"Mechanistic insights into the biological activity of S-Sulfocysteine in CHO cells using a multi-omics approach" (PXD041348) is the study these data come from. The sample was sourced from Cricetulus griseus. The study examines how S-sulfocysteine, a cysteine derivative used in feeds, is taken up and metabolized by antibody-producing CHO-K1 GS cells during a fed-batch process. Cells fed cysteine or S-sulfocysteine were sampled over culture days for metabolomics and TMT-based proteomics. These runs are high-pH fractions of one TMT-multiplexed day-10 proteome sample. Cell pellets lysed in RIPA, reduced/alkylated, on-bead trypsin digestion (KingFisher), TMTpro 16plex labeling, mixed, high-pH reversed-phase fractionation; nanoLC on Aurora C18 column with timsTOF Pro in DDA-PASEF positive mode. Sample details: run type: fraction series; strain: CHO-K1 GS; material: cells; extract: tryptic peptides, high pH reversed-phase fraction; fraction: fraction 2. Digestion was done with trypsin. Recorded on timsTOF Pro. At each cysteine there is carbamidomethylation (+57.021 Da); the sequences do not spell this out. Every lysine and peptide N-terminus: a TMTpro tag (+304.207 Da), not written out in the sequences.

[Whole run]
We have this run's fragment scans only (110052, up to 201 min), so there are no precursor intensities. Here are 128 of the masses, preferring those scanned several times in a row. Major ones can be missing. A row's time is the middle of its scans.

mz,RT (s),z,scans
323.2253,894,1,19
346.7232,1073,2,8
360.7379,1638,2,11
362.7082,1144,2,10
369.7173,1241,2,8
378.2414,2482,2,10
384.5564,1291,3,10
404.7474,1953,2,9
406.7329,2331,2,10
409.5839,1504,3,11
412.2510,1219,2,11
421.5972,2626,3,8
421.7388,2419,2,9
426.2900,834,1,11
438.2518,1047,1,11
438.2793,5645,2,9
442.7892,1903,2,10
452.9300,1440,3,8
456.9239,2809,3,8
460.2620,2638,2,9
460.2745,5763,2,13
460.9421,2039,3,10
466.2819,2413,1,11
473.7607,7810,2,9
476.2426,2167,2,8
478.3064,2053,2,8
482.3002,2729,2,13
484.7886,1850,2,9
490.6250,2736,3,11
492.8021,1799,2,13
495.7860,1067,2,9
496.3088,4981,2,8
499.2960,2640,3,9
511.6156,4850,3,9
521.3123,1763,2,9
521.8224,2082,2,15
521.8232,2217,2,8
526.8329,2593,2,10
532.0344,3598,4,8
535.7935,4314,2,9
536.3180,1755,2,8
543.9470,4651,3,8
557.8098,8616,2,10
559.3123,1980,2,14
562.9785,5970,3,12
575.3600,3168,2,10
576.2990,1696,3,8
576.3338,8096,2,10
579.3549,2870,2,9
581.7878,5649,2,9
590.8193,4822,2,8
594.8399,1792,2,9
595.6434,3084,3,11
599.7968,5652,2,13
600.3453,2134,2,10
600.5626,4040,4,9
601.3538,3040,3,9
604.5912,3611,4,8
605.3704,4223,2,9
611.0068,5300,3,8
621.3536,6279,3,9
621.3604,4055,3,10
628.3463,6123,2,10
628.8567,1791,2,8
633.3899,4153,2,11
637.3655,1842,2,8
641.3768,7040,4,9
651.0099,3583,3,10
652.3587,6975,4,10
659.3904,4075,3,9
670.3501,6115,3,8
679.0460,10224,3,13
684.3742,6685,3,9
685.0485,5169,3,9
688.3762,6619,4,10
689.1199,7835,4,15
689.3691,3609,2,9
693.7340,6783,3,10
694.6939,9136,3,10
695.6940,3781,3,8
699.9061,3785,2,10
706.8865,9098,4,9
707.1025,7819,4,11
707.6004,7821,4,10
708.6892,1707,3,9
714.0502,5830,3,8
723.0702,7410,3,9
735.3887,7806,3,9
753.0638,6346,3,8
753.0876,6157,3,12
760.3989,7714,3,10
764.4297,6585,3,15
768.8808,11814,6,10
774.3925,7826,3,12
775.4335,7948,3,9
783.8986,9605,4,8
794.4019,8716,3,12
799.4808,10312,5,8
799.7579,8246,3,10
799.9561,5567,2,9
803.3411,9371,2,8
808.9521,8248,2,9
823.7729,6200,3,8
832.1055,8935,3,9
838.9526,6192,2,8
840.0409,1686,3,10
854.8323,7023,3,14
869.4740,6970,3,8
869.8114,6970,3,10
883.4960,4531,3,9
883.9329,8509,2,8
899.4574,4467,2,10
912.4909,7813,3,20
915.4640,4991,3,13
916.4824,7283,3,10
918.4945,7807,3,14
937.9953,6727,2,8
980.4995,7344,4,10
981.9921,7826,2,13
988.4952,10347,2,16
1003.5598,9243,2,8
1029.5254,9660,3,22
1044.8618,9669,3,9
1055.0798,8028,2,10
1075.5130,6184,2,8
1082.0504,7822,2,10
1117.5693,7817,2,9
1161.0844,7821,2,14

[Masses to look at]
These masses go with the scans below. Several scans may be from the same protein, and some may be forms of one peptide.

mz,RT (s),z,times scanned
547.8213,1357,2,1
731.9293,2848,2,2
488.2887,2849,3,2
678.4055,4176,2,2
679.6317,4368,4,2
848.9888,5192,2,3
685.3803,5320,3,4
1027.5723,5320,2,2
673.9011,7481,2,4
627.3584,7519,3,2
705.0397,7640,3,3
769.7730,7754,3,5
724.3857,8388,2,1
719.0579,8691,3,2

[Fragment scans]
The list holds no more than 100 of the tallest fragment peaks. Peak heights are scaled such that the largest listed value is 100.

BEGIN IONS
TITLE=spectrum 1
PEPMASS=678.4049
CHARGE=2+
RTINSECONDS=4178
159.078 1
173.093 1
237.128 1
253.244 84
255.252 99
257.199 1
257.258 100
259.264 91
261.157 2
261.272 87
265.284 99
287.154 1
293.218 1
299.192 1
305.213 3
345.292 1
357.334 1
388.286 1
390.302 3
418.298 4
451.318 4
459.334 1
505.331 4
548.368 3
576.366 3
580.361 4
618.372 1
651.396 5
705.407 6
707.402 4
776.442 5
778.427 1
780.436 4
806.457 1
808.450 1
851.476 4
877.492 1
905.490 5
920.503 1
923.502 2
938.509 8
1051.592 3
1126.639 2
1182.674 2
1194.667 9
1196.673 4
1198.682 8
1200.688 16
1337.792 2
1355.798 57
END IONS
ID: LSAEAEK (confidence 90%)
Source protein: Plectin (PLEC, Q9JI55)
Annotation:
  451.318 y1
  580.361 y2
  651.396 y3
  780.436 y4
  851.476 y5
  938.509 y6
  418.298 b1
  505.331 b2
  576.366 b3
  705.407 b4
  776.442 b5
  905.490 b6
  920.503 y6-H2O
  390.302 a1
  548.368 a3
  877.492 a6
  1355.798 p
  305.213 cleaved tag

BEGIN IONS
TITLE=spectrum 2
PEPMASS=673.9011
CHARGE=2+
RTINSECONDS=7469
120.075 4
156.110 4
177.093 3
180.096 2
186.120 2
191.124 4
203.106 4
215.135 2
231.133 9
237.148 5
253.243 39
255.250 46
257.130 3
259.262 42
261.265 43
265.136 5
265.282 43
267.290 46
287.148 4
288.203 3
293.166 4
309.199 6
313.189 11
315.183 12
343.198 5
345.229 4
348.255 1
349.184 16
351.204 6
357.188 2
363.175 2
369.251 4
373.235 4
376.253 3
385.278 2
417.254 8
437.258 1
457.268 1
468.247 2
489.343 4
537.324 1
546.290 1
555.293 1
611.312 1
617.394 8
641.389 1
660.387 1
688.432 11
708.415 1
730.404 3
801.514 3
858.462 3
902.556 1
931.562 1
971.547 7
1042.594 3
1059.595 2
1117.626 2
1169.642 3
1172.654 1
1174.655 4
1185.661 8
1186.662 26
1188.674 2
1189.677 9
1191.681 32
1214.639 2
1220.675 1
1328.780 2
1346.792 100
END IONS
ID: ALQALEELR (confidence 90%)
Source protein: Plectin (PLEC, Q9JI55)
Annotation:
  288.203 y2
  546.290 y4
  730.404 y6
  858.462 y7
  971.547 y8
  376.253 b1
  489.343 b2
  617.394 b3
  688.432 b4
  801.514 b5
  1059.595 b7
  265.136 y4-NH3²⁺
  357.188 y6-NH3²⁺
  1042.594 b7-NH3
  348.255 a1
  1346.792 p

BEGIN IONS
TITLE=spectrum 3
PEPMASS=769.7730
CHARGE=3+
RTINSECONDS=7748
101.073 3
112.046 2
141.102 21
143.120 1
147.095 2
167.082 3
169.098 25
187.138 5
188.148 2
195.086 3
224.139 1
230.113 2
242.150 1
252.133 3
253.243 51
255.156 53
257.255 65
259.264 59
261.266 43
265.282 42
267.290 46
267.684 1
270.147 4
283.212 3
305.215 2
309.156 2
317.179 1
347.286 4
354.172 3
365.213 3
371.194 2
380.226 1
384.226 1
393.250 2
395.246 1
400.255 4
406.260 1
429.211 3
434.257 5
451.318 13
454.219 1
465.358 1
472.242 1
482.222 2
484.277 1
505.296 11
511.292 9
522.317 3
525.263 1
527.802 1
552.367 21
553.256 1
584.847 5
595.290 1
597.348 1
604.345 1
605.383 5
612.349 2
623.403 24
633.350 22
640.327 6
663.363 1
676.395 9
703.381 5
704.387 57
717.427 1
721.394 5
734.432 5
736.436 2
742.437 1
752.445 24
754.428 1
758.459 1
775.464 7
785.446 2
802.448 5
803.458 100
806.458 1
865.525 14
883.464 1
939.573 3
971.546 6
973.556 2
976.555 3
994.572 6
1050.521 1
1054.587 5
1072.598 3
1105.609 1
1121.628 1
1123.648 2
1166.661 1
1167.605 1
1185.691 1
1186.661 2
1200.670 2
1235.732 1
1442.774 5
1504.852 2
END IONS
ID: EAQAVPATLQELEATK (confidence 99%)
Source protein: Plectin (PLEC, Q9JI55)
Annotation:
  451.318 y1
  552.367 y2
  623.403 y3
  752.445 y4
  865.525 y5
  994.572 y6
  1504.852 y11
  434.257 b1
  505.296 b2
  633.350 b3
  704.387 b4
  803.458 b5
  971.546 b7
  1072.598 b8
  1185.691 b9
  1442.774 b11
  267.684 y2-H2O²⁺
  734.432 y4-H2O
  976.555 y6-H2O
  1105.609 y7-NH3
  785.446 b5-H2O
  1054.587 b8-H2O
  406.260 a1
  676.395 a4
  775.464 a5
  371.194 int. LQE
  472.242 int. TLQE
  484.277 int. LQEL
  640.327 int. PATLQE
  305.215 cleaved tag

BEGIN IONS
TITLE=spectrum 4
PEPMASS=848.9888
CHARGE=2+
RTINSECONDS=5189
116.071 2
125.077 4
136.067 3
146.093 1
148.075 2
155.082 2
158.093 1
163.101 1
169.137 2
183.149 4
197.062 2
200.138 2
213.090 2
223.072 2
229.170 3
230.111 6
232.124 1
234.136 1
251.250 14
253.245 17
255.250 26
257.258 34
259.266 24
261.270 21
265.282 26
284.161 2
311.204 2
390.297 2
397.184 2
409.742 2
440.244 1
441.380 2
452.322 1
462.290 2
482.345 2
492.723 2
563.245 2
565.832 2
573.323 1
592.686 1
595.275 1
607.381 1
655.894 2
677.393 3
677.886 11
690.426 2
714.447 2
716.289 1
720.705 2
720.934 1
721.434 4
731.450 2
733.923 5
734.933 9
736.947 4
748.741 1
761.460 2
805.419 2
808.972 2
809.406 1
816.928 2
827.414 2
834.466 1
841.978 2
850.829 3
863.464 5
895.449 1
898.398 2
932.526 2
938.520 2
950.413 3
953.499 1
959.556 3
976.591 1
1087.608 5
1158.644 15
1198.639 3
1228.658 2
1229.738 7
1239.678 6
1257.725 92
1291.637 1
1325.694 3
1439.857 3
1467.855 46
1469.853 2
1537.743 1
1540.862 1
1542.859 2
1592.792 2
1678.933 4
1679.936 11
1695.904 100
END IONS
ID: RQEQIQAVPIPN (confidence 85%)
Source protein: Plectin (PLEC, Q9JI55)
Annotation:
  230.111 y2
  440.244 y4
  959.556 b5
  1087.608 b6
  1158.644 b7
  1257.725 b8
  677.886 b9²⁺
  1467.855 b10
  213.090 y2-NH3
  834.466 y8-NH3
  1239.678 b8-H2O
  690.426 a3
  1439.857 a10

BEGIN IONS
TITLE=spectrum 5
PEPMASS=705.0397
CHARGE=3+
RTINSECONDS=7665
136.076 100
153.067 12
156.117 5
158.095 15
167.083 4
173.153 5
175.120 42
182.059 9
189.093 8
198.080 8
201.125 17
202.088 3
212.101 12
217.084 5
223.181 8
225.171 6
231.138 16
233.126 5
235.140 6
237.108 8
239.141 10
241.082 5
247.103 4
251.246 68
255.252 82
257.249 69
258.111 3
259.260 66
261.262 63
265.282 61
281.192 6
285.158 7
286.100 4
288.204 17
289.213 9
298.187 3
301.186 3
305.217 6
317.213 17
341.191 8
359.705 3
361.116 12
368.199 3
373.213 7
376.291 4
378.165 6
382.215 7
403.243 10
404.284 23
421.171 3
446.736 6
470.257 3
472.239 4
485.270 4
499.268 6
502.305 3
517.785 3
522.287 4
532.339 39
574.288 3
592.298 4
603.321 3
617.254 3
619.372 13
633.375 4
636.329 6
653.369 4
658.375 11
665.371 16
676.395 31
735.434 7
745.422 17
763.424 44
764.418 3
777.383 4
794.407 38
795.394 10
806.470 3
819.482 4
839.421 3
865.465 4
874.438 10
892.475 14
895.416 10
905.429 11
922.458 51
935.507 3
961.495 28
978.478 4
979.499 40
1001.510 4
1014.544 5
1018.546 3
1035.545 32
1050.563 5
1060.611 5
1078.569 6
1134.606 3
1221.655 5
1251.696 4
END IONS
ID: VQSGSESVIQEYVDLR (confidence 99%)
Source protein: Plectin (PLEC, Q9JI55)
Annotation:
  175.120 y1
  288.204 y2
  502.305 y4
  665.371 y5
  794.407 y6
  922.458 y7
  1035.545 y8
  1134.606 y9
  1221.655 y10
  404.284 b1
  532.339 b2
  619.372 b3
  676.395 b4
  763.424 b5
  892.475 b6
  979.499 b7
  1078.569 b8
  158.095 y1-NH3
  485.270 y4-NH3
  777.383 y6-NH3
  905.429 y7-NH3
  658.375 b4-H2O
  745.422 b5-H2O
  961.495 b7-H2O
  376.291 a1
  735.434 a5
  217.084 int. SE
  258.111 int. QE
  378.165 int. YVD
  421.171 int. QEY
  136.076 imm Y
  305.217 cleaved tag

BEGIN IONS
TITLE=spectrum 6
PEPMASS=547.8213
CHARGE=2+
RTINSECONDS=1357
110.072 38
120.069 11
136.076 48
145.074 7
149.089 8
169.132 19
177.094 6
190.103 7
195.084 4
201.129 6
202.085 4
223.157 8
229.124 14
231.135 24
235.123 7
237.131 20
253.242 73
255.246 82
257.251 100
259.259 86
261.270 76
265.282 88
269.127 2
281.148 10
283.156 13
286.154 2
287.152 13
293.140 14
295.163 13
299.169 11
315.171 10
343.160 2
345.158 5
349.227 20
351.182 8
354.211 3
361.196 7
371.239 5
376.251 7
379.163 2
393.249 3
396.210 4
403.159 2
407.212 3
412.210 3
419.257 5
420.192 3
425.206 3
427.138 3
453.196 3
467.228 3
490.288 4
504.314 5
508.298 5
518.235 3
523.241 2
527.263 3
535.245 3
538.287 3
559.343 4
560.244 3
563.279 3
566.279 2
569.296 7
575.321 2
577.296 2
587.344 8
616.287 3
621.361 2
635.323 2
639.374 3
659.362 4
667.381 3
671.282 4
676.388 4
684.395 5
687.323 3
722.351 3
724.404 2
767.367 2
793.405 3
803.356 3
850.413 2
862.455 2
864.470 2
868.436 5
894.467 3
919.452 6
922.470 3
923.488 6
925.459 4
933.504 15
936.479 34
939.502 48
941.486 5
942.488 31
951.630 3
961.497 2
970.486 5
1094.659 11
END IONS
ID: NPAHPVR (confidence 75%)
Source protein: Plectin (PLEC, Q9JI55), if the peptide is right
Annotation:
  371.239 y3
  508.298 y4
  676.388 y6
  419.257 b1
  587.344 b3
  724.404 b4
  354.211 y3-NH3
  490.288 y4-H2O
  659.362 y6-NH3
  110.072 imm H

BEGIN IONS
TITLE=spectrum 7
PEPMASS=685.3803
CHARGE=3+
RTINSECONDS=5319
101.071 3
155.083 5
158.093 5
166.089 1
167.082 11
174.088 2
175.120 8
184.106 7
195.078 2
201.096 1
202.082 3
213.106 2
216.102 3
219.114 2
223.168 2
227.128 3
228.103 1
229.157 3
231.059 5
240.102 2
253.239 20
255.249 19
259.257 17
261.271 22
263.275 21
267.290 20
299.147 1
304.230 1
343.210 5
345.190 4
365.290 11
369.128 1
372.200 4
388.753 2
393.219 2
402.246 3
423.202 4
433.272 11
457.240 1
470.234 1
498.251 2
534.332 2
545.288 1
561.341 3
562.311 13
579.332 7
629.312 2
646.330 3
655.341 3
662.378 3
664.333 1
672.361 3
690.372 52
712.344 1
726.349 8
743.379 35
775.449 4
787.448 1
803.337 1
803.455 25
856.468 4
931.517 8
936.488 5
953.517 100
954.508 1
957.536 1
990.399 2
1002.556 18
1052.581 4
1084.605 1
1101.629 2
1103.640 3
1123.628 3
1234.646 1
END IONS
ID: QEQIQAVPIPNSQAAR (confidence 99%)
Source protein: Plectin (PLEC, Q9JI55)
Annotation:
  175.120 y1
  646.330 y6
  743.379 y7
  372.200 y7²⁺
  856.468 y8
  953.517 y9
  1052.581 y10
  1123.628 y11
  433.272 b1
  562.311 b2
  690.372 b3
  803.455 b4
  931.517 b5
  1002.556 b6
  1101.629 b7
  158.093 y1-NH3
  629.312 y6-NH3
  726.349 y7-NH3
  936.488 y9-NH3
  1234.646 y12-NH3
  545.288 b2-NH3
  672.361 b3-H2O
  1084.605 b7-NH3
  662.378 a3
  174.088 int. NS-CO
  202.082 int. NS
  101.071 imm Q

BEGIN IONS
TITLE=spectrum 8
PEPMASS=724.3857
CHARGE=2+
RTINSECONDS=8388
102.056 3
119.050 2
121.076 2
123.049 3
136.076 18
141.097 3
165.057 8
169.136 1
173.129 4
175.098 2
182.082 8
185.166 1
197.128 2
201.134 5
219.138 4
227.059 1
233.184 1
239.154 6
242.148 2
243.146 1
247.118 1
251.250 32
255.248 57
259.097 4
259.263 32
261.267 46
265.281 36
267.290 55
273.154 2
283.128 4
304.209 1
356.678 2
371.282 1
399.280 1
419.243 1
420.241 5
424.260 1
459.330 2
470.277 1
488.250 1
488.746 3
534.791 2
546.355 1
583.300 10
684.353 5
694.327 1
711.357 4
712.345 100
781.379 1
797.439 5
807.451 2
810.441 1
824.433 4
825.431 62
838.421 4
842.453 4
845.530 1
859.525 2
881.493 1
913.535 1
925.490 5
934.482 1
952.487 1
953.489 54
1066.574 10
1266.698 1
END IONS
ID: DYELQLVTY (confidence 99%)
Source protein: Plectin (PLEC, Q9JI55)
Annotation:
  182.082 y1
  283.128 y2
  420.241 b1
  583.300 b2
  712.345 b3
  825.431 b4
  953.489 b5
  1066.574 b6
  1266.698 b8
  694.327 b3-H2O
  684.353 a3
  797.439 a4
  925.490 a5
  242.148 int. LQ
  102.056 imm E
  136.076 imm Y

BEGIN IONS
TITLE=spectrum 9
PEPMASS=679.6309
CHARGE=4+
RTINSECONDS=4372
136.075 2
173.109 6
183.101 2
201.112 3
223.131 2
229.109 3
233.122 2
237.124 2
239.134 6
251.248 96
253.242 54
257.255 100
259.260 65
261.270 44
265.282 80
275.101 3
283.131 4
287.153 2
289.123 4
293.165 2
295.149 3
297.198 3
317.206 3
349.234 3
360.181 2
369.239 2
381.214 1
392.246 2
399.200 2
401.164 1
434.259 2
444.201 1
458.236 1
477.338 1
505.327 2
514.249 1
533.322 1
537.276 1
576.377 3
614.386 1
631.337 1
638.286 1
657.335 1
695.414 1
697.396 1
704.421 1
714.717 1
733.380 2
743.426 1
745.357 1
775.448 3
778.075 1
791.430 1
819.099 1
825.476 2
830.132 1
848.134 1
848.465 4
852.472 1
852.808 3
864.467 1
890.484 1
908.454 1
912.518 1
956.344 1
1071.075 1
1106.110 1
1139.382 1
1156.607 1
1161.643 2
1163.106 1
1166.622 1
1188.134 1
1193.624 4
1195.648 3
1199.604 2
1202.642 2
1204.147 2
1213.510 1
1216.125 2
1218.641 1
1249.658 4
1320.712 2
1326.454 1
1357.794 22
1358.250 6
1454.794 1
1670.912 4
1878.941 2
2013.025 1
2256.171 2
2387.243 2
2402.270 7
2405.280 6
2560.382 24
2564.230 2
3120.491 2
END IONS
ID: SLAQADAEKQKEEAER (confidence 90%)
Source protein: Plectin (PLEC, Q9JI55)
Annotation:
  1193.624 y7
  1106.110 y14²⁺
  392.246 b1
  505.327 b2
  576.377 b3
  704.421 b4
  775.448 b5
  890.484 b6
  477.338 a2
  1358.250 p²⁺

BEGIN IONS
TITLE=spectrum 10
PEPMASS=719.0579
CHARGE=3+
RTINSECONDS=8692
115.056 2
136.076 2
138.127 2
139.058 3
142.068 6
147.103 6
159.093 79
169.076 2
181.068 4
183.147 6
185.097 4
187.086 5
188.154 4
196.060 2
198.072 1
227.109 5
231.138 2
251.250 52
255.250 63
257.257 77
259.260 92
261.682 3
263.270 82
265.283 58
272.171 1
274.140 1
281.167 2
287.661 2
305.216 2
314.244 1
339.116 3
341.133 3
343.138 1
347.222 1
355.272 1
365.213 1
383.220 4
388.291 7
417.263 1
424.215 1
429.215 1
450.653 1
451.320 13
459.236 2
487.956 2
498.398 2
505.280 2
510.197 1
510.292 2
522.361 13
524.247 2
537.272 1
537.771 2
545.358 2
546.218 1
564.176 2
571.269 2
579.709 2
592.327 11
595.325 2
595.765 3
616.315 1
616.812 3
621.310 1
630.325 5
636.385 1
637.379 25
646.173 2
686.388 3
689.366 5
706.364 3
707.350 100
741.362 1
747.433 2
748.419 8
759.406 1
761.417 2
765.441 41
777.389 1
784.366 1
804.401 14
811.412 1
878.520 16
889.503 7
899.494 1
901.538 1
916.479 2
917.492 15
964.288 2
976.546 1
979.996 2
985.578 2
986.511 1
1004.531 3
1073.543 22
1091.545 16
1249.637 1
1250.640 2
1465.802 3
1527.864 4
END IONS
ID: ESADPLSSWLQDAK (confidence 99%)
Source protein: Plectin (PLEC, Q9JI55)
Annotation:
  451.320 y1
  522.361 y2
  261.682 y2²⁺
  637.379 y3
  765.441 y4
  383.220 y4²⁺
  878.520 y5
  592.327 b3
  707.350 b4
  804.401 b5
  917.492 b6
  1004.531 b7
  1091.545 b8
  747.433 y4-H2O
  748.419 y4-NH3
  899.494 b6-H2O
  986.511 b7-H2O
  1073.543 b8-H2O
  159.093 imm W
  305.216 cleaved tag

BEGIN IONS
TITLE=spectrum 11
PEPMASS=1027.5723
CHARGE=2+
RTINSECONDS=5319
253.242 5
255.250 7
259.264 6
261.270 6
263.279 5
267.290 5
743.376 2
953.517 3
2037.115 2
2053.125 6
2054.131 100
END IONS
ID: QEQIQAVPIPNSQAAR (confidence 60%)
Source protein: Plectin (PLEC, Q9JI55), if the peptide is right
Annotation:
  743.376 y7
  953.517 y9
  2054.131 p

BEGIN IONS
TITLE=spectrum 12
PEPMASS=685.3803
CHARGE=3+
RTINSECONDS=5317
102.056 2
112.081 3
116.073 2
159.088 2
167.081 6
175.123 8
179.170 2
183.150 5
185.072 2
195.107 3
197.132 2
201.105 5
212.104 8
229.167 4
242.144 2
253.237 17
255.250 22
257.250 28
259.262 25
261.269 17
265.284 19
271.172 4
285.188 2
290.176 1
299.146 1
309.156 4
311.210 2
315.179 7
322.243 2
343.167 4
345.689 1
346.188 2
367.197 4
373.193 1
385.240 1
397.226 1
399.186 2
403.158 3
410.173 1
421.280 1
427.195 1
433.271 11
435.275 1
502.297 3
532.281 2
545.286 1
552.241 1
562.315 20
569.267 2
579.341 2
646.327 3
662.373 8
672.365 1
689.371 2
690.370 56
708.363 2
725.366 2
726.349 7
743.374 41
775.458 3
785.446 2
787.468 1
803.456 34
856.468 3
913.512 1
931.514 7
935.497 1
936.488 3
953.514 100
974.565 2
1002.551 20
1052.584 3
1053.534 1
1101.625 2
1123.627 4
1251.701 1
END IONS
Same precursor as scan 7 and at about the same time. The peaks in common include that scan's b6, b7, y6, y7, y8, y9, y10 and y11.
ID: QEQIQAVPIPNSQAAR (confidence 99%)
Source protein: Plectin (PLEC, Q9JI55)
Annotation:
  532.281 y5
  646.327 y6
  743.374 y7
  856.468 y8
  953.514 y9
  1052.584 y10
  1123.627 y11
  433.271 b1
  562.315 b2
  690.370 b3
  803.456 b4
  931.514 b5
  1002.551 b6
  1101.625 b7
  725.366 y7-H2O
  726.349 y7-NH3
  935.497 y9-H2O
  936.488 y9-NH3
  545.286 b2-NH3
  672.365 b3-H2O
  785.446 b4-H2O
  913.512 b5-H2O
  662.373 a3
  775.458 a4
  212.104 int. PN
  427.195 int. PNSQ
  569.267 int. PNSQAA
  102.056 imm E

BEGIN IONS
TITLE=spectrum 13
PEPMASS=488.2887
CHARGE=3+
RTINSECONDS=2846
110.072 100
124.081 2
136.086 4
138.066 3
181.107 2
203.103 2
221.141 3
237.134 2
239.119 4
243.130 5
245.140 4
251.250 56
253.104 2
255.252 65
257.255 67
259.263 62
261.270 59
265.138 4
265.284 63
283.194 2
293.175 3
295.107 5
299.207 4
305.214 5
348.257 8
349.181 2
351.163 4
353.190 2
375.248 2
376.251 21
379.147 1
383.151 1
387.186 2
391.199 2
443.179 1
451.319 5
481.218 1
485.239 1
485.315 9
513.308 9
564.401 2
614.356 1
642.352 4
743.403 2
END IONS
ID: AHEEQLK (confidence 95%)
Source protein: Plectin (PLEC, Q9JI55)
Annotation:
  451.319 y1
  564.401 y2
  376.251 b1
  513.308 b2
  642.352 b3
  348.257 a1
  485.315 a2
  614.356 a3
  110.072 imm H
  305.214 cleaved tag

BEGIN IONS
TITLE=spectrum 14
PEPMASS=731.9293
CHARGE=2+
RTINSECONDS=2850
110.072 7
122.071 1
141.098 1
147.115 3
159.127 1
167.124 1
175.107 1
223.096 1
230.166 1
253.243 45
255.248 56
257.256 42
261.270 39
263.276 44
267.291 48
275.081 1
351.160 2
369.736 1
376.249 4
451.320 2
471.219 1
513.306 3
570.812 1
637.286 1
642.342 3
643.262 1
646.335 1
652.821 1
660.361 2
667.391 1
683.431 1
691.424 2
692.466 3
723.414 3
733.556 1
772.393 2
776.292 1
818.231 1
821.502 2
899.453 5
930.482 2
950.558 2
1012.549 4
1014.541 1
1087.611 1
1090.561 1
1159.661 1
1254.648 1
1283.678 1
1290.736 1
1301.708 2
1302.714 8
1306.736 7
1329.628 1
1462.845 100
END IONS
Same neutral mass as scan 13, in a different charge state and at about the same time. Shared peaks include that scan's b1, b2, b3 and y1.
ID: AHEEQLK (confidence 90%)
Source protein: Plectin (PLEC, Q9JI55)
Annotation:
  451.320 y1
  692.466 y3
  821.502 y4
  950.558 y5
  1087.611 y6
  376.249 b1
  513.306 b2
  642.342 b3
  899.453 b5
  1012.549 b6
  723.414 p-NH3²⁺
  1462.845 p
  110.072 imm H

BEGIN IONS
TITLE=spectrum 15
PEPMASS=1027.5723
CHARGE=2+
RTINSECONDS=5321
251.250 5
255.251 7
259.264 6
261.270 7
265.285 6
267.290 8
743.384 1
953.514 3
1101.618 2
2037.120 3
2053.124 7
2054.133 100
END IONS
The same neutral mass as scan 7, in a different charge state and at about the same time. Recurring here: that scan's b7, y7 and y9.
ID: QEQIQAVPIPNSQAAR (confidence 60%)
Source protein: Plectin (PLEC, Q9JI55), if the peptide is right
Annotation:
  743.384 y7
  953.514 y9
  1101.618 b7
  2054.133 p

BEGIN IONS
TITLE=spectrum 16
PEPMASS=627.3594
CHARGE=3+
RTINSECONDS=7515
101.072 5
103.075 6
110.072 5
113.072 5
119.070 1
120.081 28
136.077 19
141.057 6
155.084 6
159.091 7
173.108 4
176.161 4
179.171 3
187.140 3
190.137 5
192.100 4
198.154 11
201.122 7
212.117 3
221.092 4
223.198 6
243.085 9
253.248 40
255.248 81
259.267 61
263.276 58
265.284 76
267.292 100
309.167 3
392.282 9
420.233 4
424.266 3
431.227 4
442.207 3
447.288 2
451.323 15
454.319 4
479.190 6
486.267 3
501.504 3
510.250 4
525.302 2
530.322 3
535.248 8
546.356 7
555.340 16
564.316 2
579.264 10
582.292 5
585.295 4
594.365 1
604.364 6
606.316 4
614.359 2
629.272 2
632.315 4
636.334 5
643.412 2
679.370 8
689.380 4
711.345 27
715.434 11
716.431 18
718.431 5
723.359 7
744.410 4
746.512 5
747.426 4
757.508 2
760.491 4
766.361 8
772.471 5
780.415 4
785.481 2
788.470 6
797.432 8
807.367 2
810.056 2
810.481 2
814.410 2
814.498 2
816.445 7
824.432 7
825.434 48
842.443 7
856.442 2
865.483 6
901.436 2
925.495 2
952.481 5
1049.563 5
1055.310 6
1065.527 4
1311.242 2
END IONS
Against scan 8, the neutral mass is about 432.30 Da heavier. Shared peaks include scan 8's b1 and b4. Moved by the same mass: that scan's y2 to 715.434 (y3 here).
ID: DYELQLVTYK (confidence 90%)
Source protein: Plectin (PLEC, Q9JI55)
Annotation:
  451.323 y1
  715.434 y3
  814.498 y4
  420.233 b1
  825.434 b4
  1049.563 b6-NH3
  101.072 imm Q
  136.077 imm Y

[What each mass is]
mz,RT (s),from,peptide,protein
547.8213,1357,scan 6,NPAHPVR (uncertain),"PLEC, if the peptide is right"
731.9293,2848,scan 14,AHEEQLK,PLEC
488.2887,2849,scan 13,AHEEQLK,PLEC
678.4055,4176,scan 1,LSAEAEK,PLEC
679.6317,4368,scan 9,SLAQADAEKQKEEAER,PLEC
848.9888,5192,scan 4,RQEQIQAVPIPN,PLEC
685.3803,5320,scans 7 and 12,QEQIQAVPIPNSQAAR,PLEC
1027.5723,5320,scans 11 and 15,QEQIQAVPIPNSQAAR (uncertain),"PLEC, if the peptide is right"
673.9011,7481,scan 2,ALQALEELR,PLEC
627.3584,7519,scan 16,DYELQLVTYK,PLEC
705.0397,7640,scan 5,VQSGSESVIQEYVDLR,PLEC
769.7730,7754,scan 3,EAQAVPATLQELEATK,PLEC
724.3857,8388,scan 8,DYELQLVTY,PLEC
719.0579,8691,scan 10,ESADPLSSWLQDAK,PLEC

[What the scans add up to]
- Scans 1, 2, 3, 4, 5, 7, 8, 9, 10, 12, 13, 14 and 16: 11 peptides of Plectin (PLEC, Q9JI55). These scans cover residues 969-975, 1033-1055, 1140-1153, 1155-1171, 1207-1216, 1231-1246, 1460-1468 and 1582-1597 of its 4473 residues. Scans 6, 11 and 15 may belong here too.